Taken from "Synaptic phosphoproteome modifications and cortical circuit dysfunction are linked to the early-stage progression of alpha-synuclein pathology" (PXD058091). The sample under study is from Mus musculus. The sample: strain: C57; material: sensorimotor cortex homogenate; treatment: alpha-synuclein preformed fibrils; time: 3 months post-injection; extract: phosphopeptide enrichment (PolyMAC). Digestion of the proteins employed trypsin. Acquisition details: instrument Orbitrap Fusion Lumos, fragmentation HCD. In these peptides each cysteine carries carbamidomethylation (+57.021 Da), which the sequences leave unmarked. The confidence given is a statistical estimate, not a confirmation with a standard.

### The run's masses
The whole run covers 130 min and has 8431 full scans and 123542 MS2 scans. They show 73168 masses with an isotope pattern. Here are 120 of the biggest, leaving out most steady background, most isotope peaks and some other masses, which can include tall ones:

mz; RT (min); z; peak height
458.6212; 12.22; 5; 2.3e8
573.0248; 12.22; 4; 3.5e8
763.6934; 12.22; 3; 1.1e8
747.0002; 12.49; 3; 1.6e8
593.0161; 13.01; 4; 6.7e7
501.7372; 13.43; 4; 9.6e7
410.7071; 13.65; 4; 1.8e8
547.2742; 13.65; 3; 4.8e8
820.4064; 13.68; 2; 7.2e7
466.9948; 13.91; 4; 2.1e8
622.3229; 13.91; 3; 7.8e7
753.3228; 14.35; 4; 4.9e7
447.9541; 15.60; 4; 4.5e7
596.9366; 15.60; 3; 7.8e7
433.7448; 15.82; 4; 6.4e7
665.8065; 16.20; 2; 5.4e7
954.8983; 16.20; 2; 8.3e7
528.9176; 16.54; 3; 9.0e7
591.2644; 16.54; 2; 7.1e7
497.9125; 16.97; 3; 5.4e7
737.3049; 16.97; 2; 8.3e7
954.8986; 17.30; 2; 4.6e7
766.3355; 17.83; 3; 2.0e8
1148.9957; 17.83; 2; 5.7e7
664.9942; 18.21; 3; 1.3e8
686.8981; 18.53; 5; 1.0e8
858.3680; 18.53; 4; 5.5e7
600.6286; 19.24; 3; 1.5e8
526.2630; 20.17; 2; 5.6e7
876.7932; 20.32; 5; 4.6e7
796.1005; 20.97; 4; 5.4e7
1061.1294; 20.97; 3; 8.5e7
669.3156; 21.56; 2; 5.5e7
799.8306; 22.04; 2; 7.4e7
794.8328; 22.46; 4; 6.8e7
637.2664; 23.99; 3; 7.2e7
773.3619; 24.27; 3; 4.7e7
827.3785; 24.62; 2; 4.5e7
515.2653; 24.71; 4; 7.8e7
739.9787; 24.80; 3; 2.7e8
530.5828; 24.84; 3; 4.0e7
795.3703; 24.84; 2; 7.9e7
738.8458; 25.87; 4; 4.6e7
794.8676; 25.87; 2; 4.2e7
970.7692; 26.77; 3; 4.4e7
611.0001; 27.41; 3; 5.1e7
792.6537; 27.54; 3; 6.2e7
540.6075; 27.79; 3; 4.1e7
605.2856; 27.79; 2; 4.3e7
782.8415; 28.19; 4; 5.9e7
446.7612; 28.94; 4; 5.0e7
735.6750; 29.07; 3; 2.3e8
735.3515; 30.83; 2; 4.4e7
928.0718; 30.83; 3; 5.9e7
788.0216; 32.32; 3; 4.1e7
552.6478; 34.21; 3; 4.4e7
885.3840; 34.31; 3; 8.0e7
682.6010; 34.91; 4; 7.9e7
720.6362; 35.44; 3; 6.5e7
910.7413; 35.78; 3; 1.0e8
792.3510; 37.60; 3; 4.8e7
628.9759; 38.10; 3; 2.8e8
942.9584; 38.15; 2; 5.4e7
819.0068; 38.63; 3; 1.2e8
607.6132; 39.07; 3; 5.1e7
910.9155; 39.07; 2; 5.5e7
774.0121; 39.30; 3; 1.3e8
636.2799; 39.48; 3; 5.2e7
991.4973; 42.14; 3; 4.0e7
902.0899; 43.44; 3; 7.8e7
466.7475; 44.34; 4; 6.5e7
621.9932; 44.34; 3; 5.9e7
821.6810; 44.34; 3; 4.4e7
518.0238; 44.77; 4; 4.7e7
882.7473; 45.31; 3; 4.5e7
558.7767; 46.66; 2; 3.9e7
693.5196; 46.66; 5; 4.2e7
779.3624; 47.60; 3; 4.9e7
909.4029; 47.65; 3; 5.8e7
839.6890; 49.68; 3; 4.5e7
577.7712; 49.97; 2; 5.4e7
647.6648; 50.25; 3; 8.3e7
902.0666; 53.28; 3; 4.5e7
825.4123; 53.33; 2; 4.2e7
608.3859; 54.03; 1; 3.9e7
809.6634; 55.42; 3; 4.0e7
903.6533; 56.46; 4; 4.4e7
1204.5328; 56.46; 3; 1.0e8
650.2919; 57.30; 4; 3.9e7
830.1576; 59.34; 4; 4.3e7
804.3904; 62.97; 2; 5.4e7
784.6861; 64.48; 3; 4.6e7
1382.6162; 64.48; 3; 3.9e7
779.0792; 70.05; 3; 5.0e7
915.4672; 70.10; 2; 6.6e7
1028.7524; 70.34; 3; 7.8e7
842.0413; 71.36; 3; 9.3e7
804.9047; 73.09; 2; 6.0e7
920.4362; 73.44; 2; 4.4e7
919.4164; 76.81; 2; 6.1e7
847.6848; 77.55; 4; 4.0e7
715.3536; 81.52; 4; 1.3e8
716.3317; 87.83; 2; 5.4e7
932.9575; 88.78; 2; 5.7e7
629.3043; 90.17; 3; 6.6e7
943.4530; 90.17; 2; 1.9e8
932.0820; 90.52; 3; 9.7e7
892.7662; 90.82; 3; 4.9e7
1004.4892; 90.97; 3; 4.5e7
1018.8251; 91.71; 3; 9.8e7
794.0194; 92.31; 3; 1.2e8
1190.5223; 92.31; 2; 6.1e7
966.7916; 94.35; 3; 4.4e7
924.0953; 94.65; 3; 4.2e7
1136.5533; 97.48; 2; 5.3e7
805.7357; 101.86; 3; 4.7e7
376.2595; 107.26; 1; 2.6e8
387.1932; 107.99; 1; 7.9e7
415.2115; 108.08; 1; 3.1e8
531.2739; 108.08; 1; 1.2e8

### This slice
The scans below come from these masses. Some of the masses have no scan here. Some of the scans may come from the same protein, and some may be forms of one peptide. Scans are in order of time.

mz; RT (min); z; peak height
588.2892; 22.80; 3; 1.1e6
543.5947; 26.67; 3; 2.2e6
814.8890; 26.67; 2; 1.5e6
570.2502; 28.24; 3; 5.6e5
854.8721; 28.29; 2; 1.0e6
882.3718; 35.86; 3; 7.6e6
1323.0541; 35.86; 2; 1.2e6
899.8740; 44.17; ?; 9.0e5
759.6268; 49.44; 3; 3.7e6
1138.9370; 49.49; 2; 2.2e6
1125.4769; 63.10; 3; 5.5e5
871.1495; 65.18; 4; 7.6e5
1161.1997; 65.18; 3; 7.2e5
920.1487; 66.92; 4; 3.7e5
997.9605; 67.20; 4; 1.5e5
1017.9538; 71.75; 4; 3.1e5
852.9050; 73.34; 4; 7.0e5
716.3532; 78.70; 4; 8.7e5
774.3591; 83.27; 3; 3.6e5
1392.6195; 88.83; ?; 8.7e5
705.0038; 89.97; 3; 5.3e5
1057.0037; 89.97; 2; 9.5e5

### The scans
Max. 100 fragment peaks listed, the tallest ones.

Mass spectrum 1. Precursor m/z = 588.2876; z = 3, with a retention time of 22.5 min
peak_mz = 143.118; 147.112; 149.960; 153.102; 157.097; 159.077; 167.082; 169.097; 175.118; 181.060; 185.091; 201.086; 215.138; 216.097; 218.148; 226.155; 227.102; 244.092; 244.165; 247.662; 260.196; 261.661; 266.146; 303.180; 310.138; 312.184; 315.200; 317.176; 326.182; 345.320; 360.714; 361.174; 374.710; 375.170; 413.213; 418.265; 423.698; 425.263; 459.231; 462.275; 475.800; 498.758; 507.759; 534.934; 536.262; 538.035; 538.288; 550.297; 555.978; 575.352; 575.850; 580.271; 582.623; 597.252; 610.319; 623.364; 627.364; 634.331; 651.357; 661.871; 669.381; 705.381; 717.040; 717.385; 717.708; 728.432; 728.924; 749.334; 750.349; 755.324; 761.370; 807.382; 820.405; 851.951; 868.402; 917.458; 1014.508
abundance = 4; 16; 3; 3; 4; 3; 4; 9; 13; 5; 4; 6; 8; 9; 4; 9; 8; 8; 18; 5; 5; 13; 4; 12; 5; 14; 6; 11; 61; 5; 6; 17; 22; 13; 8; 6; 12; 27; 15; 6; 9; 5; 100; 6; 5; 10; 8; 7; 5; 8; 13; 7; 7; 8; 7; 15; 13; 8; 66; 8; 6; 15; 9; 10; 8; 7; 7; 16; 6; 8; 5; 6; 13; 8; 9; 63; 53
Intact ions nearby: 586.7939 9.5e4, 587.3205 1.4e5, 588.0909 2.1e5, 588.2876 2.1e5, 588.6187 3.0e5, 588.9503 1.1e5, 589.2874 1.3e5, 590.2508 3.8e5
Shortlist:
* RKAS[Phospho]PEPPDSAESALK [0.90]
Identified fragments:
147.112	y1
159.077	int. SA
201.086	int. AE
227.102	int. PE
260.196	y2
261.661	b5-H3PO4²⁺
310.138	int. PPD
326.182	b6-H3PO4²⁺
374.710	b7-H3PO4²⁺
375.170	b6²⁺
418.265	y4
423.698	b7²⁺
425.263	b4-H3PO4
459.231	y9²⁺
498.758	y10-H2O²⁺
507.759	y10²⁺
597.252	int. PPDSAE
651.357	b6-H3PO4
705.381	y7
749.334	b6
820.405	y8
917.458	y9
1014.508	y10

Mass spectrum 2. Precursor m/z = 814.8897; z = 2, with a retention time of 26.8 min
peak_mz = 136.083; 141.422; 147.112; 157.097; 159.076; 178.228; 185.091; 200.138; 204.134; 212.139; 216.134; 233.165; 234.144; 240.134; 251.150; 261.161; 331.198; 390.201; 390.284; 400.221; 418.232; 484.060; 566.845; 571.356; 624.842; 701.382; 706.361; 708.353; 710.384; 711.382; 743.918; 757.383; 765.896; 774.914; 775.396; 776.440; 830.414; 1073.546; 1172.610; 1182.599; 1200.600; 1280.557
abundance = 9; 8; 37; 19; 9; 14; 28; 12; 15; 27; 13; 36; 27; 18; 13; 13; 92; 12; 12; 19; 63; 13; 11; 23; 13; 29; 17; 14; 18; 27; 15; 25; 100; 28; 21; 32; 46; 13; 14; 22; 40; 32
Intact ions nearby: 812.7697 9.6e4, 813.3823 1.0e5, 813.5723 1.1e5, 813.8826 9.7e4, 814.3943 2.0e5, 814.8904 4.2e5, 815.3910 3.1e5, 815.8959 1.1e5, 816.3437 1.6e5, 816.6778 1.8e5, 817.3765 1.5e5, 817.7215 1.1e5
Shortlist:
* FLEQSRS[Phospho]PSVSPSK [0.90]
* FLEQS[Phospho]RSPSVSPSK [0.10]
Identified fragments, assuming the first:
147.112	y1
157.097	int. PS-CO
185.091	int. PS
216.134	y2-H2O
233.165	a2
234.144	y2
261.161	b2
331.198	y3
390.201	b3
400.221	y4-H2O
418.232	y4
701.382	y7
765.896	prec-H3PO4²⁺
830.414	b7-H3PO4
1200.600	b11-H3PO4
1280.557	b11-H2O

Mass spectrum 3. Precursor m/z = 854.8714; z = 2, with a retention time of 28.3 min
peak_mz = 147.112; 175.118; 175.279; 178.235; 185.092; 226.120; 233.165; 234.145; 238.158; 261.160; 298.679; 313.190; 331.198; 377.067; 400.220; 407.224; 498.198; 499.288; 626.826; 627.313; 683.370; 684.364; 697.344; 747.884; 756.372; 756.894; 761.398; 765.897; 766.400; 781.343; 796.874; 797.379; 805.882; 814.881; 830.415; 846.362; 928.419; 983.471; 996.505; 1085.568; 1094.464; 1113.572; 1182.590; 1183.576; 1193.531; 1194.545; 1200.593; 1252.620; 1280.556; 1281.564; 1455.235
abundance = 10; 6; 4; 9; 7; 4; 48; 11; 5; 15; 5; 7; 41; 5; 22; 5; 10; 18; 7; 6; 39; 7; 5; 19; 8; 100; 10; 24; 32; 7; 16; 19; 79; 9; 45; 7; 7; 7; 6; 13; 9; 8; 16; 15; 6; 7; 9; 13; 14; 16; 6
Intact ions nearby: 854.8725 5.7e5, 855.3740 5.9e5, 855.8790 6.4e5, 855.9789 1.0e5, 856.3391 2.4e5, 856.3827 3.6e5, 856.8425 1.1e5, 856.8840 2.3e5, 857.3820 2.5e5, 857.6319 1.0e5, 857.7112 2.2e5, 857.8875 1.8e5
Against scan 2, the neutral mass is about 79.96 Da heavier. The peaks in common include that scan's b2, y1, y2 and y3. Shifted by that mass: that scan's y4 to 498.198, y7 to 781.343.
Shortlist:
* FLEQSRS[Phospho]PSVS[Phospho]PSK [0.98]
Identified fragments:
147.112	y1
185.092	int. PS
233.165	a2
234.145	y2
261.160	b2
313.190	y3-H2O
331.198	y3
400.220	y4-H3PO4
498.198	y4
499.288	y5-H3PO4
683.370	y7-H3PO4
761.398	b6
781.343	y7
805.882	prec-H3PO4²⁺
830.415	b7-H3PO4
846.362	prec-NH3²⁺
1094.464	b9-H2O
1113.572	b10-H3PO4
1193.531	b10-H2O
1194.545	b10-H2O 13C
1280.556	b11-H3PO4
1281.564	b11-H3PO4 13C

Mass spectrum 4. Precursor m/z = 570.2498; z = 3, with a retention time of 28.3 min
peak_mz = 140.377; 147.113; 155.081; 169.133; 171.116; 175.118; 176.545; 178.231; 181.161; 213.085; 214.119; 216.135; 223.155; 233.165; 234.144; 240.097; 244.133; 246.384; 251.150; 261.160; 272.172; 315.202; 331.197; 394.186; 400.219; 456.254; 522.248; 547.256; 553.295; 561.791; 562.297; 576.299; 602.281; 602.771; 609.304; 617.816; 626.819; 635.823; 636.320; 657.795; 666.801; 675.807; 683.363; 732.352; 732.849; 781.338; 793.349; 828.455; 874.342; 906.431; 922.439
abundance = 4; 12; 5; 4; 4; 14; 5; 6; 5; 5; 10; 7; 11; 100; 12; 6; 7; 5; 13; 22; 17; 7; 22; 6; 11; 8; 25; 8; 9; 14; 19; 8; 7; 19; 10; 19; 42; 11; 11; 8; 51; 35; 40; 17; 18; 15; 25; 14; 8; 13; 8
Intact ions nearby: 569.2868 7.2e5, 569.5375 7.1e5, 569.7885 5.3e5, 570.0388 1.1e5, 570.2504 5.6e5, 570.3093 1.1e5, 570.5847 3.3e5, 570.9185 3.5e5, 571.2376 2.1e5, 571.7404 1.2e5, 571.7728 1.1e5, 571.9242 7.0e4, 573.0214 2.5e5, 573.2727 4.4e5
The same neutral mass as scan 3, in a different charge state and at about the same time. Shared peaks include scan 3's b2, y1, y2 and y3.
Shortlist:
* FLEQSRS[Phospho]PSVS[Phospho]PSK [0.50]
* FLEQS[Phospho]RSPSVS[Phospho]PSK [0.15]
* FLEQSRSPS[Phospho]VS[Phospho]PSK [0.15]
* FLEQSRS[Phospho]PS[Phospho]VSPSK [0.05]
Identified fragments, assuming the first:
147.113	y1
216.135	y2-H2O
233.165	a2
234.144	y2
261.160	b2
331.197	y3
400.219	y4-H3PO4
547.256	y10-H3PO4²⁺
675.807	y12-H3PO4²⁺
732.352	y13-H3PO4²⁺
732.849	y13-H3PO4²⁺ 13C

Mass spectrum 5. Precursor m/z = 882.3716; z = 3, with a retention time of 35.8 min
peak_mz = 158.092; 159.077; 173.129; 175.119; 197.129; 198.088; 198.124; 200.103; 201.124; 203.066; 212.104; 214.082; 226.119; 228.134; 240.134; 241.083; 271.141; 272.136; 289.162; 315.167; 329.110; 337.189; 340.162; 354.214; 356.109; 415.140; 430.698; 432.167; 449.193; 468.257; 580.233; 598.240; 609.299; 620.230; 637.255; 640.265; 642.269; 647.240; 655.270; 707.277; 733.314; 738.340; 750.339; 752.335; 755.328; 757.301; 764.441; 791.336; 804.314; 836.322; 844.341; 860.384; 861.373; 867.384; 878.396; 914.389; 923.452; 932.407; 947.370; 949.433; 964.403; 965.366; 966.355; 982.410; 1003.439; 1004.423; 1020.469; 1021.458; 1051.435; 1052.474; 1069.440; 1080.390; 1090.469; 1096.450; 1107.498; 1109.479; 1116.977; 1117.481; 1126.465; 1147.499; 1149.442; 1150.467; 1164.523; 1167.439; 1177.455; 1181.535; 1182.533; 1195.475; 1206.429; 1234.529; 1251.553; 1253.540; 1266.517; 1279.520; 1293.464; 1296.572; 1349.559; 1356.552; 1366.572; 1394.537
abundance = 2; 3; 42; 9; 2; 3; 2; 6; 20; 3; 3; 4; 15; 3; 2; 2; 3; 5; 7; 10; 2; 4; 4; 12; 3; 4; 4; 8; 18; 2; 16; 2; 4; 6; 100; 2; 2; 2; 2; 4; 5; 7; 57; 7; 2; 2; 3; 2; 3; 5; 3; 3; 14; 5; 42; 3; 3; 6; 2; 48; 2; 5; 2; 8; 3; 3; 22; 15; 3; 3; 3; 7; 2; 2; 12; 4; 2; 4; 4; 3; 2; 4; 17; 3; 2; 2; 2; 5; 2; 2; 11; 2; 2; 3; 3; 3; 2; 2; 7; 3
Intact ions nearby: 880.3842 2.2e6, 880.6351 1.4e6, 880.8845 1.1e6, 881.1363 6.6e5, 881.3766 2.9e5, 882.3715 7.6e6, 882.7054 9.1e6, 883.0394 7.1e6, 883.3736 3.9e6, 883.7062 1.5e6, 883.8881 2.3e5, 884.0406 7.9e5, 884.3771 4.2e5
Shortlist:
* SLNPQKS[Phospho]GEEEDSGSAAQLGMCNR [0.98]
Identified fragments:
158.092	y1-NH3
159.077	int. SA
173.129	a2
175.119	y1
198.124	int. PQ-CO
200.103	int. AQ
201.124	b2
203.066	int. DS
212.104	int. NP
226.119	int. PQ
228.134	int. LN
271.141	int. AAQ
272.136	y2-NH3
289.162	y2
315.167	b3
340.162	int. NPQ
354.214	int. PQK
432.167	y3-NH3
449.193	y3
468.257	int. NPQK
580.233	y4
620.230	y5-NH3
637.255	y5
640.265	b11²⁺
707.277	int. PQKS[Phospho]GE
733.314	y6-NH3
750.339	y6
804.314	b15-H2O²⁺
861.373	y7-NH3
878.396	y7
923.452	b9-H3PO4
932.407	y8-NH3
949.433	y8
1020.469	y9
1090.469	y10-NH3
1107.498	y10
1116.977	y21-H3PO4²⁺
1117.481	y21-H3PO4²⁺ 13C
1147.499	y11-NH3
1150.467	b10
1164.523	y11
1181.535	b11-H3PO4
1182.533	b11-H3PO4 13C
1234.529	y12-NH3
1251.553	y12
1279.520	b11
1296.572	b12-H3PO4
1349.559	y13-NH3
1366.572	y13
1394.537	b12

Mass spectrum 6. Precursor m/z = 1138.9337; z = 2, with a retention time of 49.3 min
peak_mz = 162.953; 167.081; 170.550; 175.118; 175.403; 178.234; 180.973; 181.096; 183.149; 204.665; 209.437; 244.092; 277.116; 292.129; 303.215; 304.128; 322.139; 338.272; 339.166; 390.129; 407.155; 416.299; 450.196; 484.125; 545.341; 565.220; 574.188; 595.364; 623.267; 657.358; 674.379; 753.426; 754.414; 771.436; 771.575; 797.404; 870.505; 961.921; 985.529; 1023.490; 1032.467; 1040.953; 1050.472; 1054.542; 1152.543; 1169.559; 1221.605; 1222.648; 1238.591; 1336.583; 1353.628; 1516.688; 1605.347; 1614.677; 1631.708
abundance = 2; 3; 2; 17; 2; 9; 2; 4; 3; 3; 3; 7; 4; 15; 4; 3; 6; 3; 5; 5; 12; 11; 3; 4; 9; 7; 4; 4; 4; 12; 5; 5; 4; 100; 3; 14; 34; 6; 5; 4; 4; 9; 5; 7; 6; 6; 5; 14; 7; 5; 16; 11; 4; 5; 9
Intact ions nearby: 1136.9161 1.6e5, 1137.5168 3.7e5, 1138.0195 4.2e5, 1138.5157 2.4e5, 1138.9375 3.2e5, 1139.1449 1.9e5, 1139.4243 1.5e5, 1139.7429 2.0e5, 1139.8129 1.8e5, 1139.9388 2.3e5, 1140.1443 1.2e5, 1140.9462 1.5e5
Shortlist:
* SAYQDYDS[Phospho]DS[Phospho]DVPEELKR [0.85]
* SAYQDY[Phospho]DSDS[Phospho]DVPEELKR [0.15]
Identified fragments, assuming the first:
175.118	y1
244.092	int. QD
292.129	int. YQ
303.215	y2
304.128	b3-H2O
322.139	b3
407.155	int. YQD
416.299	y3
450.196	b4
545.341	y4
565.220	b5
657.358	y5-NH3
674.379	y5
753.426	y6-H2O
754.414	y6-NH3
771.436	y6
870.505	y7
985.529	y8
1054.542	y9-H3PO4
1152.543	y9
1169.559	y10-H3PO4
1336.583	y11-H3PO4
1614.677	y13-H3PO4

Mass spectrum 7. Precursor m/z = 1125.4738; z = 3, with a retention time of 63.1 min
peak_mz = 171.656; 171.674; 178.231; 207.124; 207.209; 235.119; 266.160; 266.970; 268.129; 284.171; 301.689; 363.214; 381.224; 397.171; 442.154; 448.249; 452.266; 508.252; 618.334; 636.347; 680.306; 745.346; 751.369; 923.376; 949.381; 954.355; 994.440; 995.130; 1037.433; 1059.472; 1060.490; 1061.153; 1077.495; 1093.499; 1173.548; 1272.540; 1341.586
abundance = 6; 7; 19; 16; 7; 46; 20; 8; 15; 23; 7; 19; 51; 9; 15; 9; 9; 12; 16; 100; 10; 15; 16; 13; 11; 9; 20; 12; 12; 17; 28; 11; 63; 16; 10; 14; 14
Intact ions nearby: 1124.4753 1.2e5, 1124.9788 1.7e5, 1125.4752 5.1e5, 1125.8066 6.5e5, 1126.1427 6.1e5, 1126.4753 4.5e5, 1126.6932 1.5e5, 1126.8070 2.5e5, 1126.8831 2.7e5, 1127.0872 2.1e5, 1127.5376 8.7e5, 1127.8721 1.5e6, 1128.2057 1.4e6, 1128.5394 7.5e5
Shortlist: unassigned

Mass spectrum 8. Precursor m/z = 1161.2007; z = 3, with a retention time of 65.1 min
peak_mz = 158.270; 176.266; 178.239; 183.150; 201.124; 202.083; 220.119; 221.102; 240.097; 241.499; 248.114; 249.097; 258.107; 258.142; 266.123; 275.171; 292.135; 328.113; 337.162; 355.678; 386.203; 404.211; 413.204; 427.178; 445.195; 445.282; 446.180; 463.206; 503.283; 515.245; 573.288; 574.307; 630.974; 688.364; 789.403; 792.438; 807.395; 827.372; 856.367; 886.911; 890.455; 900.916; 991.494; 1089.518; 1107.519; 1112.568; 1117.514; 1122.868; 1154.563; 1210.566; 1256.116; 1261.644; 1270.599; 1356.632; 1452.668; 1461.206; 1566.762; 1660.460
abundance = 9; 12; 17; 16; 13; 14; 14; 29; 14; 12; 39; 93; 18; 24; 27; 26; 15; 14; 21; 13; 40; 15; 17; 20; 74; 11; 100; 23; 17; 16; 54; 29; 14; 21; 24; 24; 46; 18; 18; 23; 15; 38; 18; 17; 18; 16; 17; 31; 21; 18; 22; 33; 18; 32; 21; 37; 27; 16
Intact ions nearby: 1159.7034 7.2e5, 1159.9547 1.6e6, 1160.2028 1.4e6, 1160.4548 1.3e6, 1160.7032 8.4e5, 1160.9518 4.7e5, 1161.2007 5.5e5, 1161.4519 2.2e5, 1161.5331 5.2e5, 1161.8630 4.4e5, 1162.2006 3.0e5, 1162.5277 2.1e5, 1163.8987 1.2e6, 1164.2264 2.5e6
Shortlist:
* QHAGS[Phospho]PPTDMRPAPTSGFPISDYTTTNAVEQK [0.90]
Identified fragments:
248.114	b2-H2O
249.097	b2-NH3
258.142	y2-NH3
266.123	b2
275.171	y2
337.162	b3
386.203	y3-H2O
404.211	y3
413.204	int. PISD
463.206	b5-H3PO4
503.283	y4
688.364	y6
789.403	y7
856.367	b16²⁺
890.455	y8
991.494	y9
1154.563	y10
1256.116	y23²⁺
1356.632	y12
1452.668	y13-NH3
1461.206	y27²⁺
1566.762	y14

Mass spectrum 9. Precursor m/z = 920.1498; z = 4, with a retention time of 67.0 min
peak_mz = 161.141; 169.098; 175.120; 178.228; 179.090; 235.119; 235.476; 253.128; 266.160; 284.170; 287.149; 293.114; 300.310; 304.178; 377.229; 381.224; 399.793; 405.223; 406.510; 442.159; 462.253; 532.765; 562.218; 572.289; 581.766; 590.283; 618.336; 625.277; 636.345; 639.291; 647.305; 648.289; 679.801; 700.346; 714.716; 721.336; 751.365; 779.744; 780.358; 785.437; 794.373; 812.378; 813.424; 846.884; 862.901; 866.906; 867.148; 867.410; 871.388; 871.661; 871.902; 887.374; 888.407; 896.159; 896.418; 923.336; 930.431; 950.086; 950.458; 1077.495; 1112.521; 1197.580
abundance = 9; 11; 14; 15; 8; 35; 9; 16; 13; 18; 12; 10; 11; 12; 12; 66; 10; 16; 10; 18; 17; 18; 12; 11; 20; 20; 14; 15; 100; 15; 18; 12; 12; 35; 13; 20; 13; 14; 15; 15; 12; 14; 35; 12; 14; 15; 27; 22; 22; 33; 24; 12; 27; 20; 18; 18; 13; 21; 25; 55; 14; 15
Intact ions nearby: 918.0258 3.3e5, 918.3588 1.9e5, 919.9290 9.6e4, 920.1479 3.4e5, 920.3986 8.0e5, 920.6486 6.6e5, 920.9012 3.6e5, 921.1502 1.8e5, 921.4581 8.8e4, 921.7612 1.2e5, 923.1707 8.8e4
Shortlist:
* FRTPS[Phospho]ELHNDNFS[Phospho]LSTIAEGSHPNDDPSAPHK [0.60]
* FRTPS[Phospho]ELHNDNFSLS[Phospho]TIAEGSHPNDDPSAPHK [0.10]
* FRT[Phospho]PSELHNDNFS[Phospho]LSTIAEGSHPNDDPSAPHK [0.10]
* FRTPS[Phospho]ELHNDNFSLST[Phospho]IAEGSHPNDDPSAPHK [0.05]
Identified fragments, assuming the first:
169.098	int. AP
235.119	int. HP
266.160	y2-H2O
284.170	y2
287.149	b2-NH3
304.178	b2
377.229	a3
381.224	y3
405.223	b3
442.159	int. PNDD
532.765	b9-H3PO4²⁺
581.766	b9²⁺
590.283	b10-H3PO4²⁺
618.336	y6-H2O
636.345	y6
647.305	b11-H3PO4²⁺
679.801	y13²⁺
700.346	b6-H3PO4
751.365	y7
813.424	b7-H3PO4
930.431	y18²⁺
1077.495	y10

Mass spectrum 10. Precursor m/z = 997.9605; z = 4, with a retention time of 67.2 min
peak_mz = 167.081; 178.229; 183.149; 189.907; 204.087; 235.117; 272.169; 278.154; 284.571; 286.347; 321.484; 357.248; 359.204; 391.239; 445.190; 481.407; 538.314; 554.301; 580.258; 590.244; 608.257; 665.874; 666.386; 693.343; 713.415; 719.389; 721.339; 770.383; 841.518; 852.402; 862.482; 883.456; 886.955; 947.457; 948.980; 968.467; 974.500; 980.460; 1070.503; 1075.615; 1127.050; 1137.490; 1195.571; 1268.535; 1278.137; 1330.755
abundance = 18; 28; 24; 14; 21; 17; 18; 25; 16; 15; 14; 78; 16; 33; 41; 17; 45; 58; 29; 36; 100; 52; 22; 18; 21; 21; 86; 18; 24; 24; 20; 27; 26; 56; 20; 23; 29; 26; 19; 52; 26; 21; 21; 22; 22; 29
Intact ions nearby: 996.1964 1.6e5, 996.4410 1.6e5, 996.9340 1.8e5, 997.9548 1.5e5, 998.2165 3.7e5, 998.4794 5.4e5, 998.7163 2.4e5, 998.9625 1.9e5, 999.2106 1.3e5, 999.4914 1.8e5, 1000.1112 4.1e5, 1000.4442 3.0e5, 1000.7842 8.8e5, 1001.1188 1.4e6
Shortlist:
* T[Phospho]PSELHNDNFSLSTIAEGSHPNDDPSAPHKIQDPLK [0.45]
* TPS[Phospho]ELHNDNFSLSTIAEGSHPNDDPSAPHKIQDPLK [0.05]
Identified fragments, assuming the first:
357.248	y3
538.314	y9²⁺
665.874	y12²⁺
713.415	y6
841.518	y7
1075.615	y9
1127.050	y21²⁺
1137.490	b10-H3PO4
1330.755	y12

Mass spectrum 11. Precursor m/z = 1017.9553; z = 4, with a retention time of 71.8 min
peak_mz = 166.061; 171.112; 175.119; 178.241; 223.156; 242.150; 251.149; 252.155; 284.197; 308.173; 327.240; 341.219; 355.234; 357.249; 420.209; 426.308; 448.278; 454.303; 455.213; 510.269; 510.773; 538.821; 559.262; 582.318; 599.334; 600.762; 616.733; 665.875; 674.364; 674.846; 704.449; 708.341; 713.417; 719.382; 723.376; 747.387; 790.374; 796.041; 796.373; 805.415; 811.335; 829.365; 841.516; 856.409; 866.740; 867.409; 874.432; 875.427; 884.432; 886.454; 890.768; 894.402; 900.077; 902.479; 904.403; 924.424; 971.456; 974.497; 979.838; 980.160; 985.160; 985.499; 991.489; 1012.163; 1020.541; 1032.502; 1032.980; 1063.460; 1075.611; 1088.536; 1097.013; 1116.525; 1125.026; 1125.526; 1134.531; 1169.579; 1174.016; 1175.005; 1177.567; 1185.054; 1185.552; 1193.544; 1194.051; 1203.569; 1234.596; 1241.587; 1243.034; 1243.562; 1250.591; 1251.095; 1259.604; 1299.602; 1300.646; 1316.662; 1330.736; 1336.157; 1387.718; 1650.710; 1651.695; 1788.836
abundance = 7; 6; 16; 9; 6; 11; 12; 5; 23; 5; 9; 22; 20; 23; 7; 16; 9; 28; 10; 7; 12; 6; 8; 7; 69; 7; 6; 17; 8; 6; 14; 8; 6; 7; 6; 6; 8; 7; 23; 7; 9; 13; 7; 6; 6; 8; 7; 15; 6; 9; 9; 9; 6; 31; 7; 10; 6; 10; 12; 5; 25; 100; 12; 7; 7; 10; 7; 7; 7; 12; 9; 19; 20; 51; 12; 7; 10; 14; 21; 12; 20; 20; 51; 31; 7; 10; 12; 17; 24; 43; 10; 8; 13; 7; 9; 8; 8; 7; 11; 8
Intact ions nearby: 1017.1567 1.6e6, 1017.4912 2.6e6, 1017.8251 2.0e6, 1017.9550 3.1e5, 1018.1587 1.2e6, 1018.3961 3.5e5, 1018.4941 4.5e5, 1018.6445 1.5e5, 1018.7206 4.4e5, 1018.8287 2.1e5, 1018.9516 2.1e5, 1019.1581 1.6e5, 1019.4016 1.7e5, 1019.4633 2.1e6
Shortlist:
* T[Phospho]PSELHNDNFS[Phospho]LSTIAEGSHPNDDPSAPHKIQDPLK [0.10]
* TPSELHNDNFS[Phospho]LSTIAEGS[Phospho]HPNDDPSAPHKIQDPLK [0.05]
* T[Phospho]PS[Phospho]ELHNDNFSLSTIAEGSHPNDDPSAPHKIQDPLK [0.05]
* TPSELHNDNFS[Phospho]LS[Phospho]TIAEGSHPNDDPSAPHKIQDPLK [0.05]
Identified fragments, assuming the first:
357.249	y3
582.318	y5-H2O
665.875	y12²⁺
713.417	y6
841.516	y7
886.454	y16²⁺
1032.502	y28³⁺
1075.611	y9
1330.736	y12

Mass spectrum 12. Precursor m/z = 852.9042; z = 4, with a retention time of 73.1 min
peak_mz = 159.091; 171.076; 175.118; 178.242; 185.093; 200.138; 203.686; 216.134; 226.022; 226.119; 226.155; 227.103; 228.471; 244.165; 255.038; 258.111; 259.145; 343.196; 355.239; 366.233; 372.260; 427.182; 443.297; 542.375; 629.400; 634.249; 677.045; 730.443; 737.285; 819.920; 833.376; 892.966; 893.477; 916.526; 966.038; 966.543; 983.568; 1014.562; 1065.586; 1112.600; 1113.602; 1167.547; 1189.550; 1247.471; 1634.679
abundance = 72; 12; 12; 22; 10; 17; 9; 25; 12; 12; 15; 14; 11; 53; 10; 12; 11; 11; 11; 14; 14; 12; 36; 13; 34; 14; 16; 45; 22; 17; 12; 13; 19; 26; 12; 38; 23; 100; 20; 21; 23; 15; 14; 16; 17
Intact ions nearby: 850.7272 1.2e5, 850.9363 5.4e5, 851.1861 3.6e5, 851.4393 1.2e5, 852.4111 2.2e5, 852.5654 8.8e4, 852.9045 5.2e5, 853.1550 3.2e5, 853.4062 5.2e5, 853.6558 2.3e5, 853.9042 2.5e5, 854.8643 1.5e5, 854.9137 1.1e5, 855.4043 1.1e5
Shortlist:
* SKSS[Phospho]PTS[Phospho]PTSCTPPPRPPVLEEWTSVAKPK [0.35]
* SKS[Phospho]S[Phospho]PTSPTSCTPPPRPPVLEEWTSVAKPK [0.10]
* SKS[Phospho]SPTS[Phospho]PTSCTPPPRPPVLEEWTSVAKPK [0.10]
* SKSS[Phospho]PT[Phospho]SPTSCTPPPRPPVLEEWTSVAKPK [0.05]
Identified fragments, assuming the first:
159.091	imm(W)
200.138	int. AK
216.134	b2
226.155	y2-H2O
244.165	y2
255.038	int. SS[Phospho]
355.239	y3-NH3
372.260	y3
443.297	y4
629.400	y6
730.443	y7
737.285	b7-H3PO4
916.526	y8
966.038	y17²⁺
1014.562	y18²⁺

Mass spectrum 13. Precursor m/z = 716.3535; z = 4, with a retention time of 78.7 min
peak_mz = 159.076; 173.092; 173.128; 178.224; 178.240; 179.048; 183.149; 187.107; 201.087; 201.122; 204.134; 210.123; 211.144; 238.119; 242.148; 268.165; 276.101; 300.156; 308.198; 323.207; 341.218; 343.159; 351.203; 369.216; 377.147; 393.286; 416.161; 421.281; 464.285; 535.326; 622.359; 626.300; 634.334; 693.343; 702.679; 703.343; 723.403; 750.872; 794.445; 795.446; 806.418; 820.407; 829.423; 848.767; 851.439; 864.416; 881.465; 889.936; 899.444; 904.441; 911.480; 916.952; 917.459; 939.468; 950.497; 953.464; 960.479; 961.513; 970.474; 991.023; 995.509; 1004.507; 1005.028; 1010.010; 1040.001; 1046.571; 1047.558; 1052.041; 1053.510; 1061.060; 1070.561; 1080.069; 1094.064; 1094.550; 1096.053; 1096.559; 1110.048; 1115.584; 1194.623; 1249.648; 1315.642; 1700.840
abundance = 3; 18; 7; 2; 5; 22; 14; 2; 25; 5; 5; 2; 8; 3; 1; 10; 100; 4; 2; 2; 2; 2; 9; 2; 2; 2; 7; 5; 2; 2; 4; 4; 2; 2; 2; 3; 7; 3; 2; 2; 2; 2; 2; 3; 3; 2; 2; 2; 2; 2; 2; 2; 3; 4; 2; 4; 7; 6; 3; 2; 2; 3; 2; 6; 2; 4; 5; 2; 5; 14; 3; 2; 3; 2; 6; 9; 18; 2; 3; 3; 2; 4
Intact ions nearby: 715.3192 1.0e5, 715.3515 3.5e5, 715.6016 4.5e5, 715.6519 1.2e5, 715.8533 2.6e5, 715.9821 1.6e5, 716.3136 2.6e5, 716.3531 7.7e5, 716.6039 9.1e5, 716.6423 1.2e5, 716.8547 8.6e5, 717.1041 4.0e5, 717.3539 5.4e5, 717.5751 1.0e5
Shortlist:
* AEVSSSIYFHKPRES[Phospho]PPLLPLGTPC [0.60]
* AEVSSS[Phospho]IYFHKPRESPPLLPLGTPC [0.10]
* AEVSS[Phospho]SIYFHKPRESPPLLPLGTPC [0.10]
* AEVS[Phospho]SSIYFHKPRESPPLLPLGTPC [0.10]
Identified fragments, assuming the first:
159.076	int. GT
173.092	a2
173.128	int. SI-CO
179.048	y1
183.149	int. PL-CO
187.107	int. VS
201.087	b2
201.122	int. SI
211.144	int. PL
268.165	int. PLG
276.101	y2
300.156	b3
308.198	int. PPL
369.216	int. PLGT
377.147	y3
416.161	y4-H2O
421.281	int. PPLL
626.300	y6-H2O
702.679	b18³⁺
829.423	b22³⁺
899.444	b16-H3PO4²⁺
1004.507	b18-H3PO4²⁺
1046.571	y10-H2O
1053.510	b18²⁺
1061.060	b19-H3PO4²⁺
1110.048	b19²⁺
1700.840	b15-H3PO4

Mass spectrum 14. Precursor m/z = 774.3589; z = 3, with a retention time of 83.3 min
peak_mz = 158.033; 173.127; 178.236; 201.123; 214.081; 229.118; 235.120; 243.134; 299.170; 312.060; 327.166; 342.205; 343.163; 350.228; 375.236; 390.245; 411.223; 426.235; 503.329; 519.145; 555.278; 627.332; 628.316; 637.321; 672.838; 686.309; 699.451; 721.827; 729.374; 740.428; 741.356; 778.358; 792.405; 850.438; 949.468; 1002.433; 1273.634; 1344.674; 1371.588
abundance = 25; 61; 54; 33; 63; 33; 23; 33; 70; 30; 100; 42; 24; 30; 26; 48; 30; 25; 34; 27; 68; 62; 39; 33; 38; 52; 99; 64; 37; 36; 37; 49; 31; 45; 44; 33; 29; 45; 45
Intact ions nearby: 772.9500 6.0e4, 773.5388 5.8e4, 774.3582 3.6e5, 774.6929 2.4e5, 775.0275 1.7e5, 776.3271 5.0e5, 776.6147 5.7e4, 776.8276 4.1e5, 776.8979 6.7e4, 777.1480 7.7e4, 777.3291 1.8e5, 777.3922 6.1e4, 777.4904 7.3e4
Shortlist:
* SGS[Phospho]IVELLAGGGSSCS[Phospho]PVLSRK [0.35]
* S[Phospho]GSIVELLAGGGSSCS[Phospho]PVLSRK [0.20]
* SGS[Phospho]IVELLAGGGSS[Phospho]CSPVLSRK [0.15]
* SGS[Phospho]IVELLAGGGS[Phospho]SCSPVLSRK [0.10]
Identified fragments, assuming the first:
173.127	int. LS-CO
201.123	int. LS
214.081	b3-H3PO4
229.118	int. VE
243.134	int. EL
299.170	int. LAGG
312.060	b3
327.166	b4-H3PO4
350.228	y6²⁺
390.245	y3
426.235	b5-H3PO4
503.329	y4
555.278	b6-H3PO4
637.321	y13-H3PO4²⁺
672.838	y14-H3PO4²⁺
686.309	y13²⁺
699.451	y6
721.827	y14²⁺
729.374	y15-H3PO4²⁺
778.358	y15²⁺
850.438	y17-H3PO4²⁺
1273.634	y13-H3PO4
1344.674	y14-H3PO4
1371.588	y13

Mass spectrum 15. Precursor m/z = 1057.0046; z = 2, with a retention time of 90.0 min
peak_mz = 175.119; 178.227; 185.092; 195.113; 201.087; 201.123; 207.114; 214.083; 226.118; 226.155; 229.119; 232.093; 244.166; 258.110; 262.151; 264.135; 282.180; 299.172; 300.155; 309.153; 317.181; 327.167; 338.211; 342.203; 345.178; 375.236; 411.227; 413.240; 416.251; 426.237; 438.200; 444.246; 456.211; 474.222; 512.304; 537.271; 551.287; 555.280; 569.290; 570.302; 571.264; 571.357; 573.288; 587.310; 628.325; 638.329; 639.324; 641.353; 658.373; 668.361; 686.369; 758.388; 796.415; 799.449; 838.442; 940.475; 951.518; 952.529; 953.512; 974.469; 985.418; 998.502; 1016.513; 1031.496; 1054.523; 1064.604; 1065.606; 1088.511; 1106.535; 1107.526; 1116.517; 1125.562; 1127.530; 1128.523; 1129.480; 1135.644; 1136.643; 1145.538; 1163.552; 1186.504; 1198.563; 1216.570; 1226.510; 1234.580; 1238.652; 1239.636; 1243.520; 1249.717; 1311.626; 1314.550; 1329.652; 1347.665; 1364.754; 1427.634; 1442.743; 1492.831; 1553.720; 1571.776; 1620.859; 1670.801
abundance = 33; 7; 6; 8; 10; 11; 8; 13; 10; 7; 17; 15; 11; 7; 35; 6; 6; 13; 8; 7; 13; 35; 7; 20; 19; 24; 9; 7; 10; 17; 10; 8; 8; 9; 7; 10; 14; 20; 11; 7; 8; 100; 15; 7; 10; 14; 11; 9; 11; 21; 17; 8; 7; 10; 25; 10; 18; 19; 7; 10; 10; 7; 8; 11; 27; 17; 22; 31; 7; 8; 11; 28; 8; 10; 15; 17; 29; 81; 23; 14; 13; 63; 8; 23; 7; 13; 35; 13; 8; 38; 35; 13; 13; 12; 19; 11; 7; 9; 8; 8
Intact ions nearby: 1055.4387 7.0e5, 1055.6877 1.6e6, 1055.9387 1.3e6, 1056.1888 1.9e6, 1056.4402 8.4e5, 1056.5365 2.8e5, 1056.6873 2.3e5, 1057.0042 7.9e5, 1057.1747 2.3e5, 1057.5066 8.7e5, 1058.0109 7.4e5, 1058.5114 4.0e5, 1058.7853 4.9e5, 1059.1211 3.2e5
Shortlist:
* SGSIVELLAGGGSSCS[Phospho]PVLSR [0.85]
* SGSIVELLAGGGSS[Phospho]CSPVLSR [0.15]
Identified fragments, assuming the first:
175.119	y1
201.123	int. SI
214.083	b3-H2O
229.119	int. VE
232.093	b3
262.151	y2
299.172	int. LAGG
317.181	a4
327.167	b4-H2O
342.203	int. IVE
345.178	b4
375.236	y3
416.251	a5
426.237	b5-H2O
444.246	b5
555.280	b6-H2O
571.357	y5
573.288	b6
658.373	a7
668.361	b7-H2O
686.369	b7
799.449	b8
974.469	y9-H3PO4
985.418	y8
1031.496	y10-H3PO4
1088.511	y11-H3PO4
1129.480	y10
1145.538	y12-H3PO4
1186.504	y11
1216.570	y13-H3PO4
1243.520	y12
1314.550	y13
1329.652	y14-H3PO4
1427.634	y14
1442.743	y15-H3PO4
1571.776	y16-H3PO4

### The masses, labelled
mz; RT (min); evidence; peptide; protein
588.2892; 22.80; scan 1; RKAS[Phospho]PEPPDSAESALK; Irf2bpl
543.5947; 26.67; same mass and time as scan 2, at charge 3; FLEQSRS[Phospho]PSVSPSK (site uncertain); Vps50
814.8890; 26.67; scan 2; FLEQSRS[Phospho]PSVSPSK (site uncertain); Vps50
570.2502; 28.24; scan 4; FLEQSRS[Phospho]PSVS[Phospho]PSK (site uncertain); Vps50
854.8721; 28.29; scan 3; FLEQSRS[Phospho]PSVS[Phospho]PSK; Vps50
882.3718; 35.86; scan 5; SLNPQKS[Phospho]GEEEDSGSAAQLGMCNR; Htt
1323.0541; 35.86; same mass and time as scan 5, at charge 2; SLNPQKS[Phospho]GEEEDSGSAAQLGMCNR; Htt
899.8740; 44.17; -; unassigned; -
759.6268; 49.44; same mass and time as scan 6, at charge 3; SAYQDYDS[Phospho]DS[Phospho]DVPEELKR (site uncertain); Vps50
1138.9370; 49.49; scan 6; SAYQDYDS[Phospho]DS[Phospho]DVPEELKR (site uncertain); Vps50
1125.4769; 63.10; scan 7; unassigned; -
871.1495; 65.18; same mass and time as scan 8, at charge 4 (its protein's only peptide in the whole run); QHAGS[Phospho]PPTDMRPAPTSGFPISDYTTTNAVEQK; Mpdz (rests on one peptide)
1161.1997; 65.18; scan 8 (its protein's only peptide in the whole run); QHAGS[Phospho]PPTDMRPAPTSGFPISDYTTTNAVEQK; Mpdz (rests on one peptide)
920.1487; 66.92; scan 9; FRTPS[Phospho]ELHNDNFS[Phospho]LSTIAEGSHPNDDPSAPHK (site uncertain); Cspg5
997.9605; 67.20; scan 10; T[Phospho]PSELHNDNFSLSTIAEGSHPNDDPSAPHKIQDPLK (only a guess); Cspg5, if the peptide is right
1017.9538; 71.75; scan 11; T[Phospho]PSELHNDNFS[Phospho]LSTIAEGSHPNDDPSAPHKIQDPLK (only a guess); Cspg5, if the peptide is right
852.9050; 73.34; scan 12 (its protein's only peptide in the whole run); SKSS[Phospho]PTS[Phospho]PTSCTPPPRPPVLEEWTSVAKPK (only a guess); Rasgrp2, if the peptide is right (rests on one peptide)
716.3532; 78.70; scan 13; AEVSSSIYFHKPRES[Phospho]PPLLPLGTPC (site uncertain); Gpr37l1
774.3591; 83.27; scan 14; SGS[Phospho]IVELLAGGGSSCS[Phospho]PVLSRK (only a guess); Htt, if the peptide is right
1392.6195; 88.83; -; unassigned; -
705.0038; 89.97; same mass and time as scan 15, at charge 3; SGSIVELLAGGGSSCS[Phospho]PVLSR (site uncertain); Htt
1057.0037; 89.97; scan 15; SGSIVELLAGGGSSCS[Phospho]PVLSR (site uncertain); Htt

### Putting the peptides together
- Scans 2, 3, 4 and 6: 2 peptides of Syndetin (Vps50, Q8CI71). These scans cover residues 488-501 and 552-569 of its 964 residues.
- Scans 5 and 15: 2 peptides of Huntingtin (Htt, P42859). These scans cover residues 396-416 and 1847-1870 of its 3119 residues. Scan 14 may belong here too.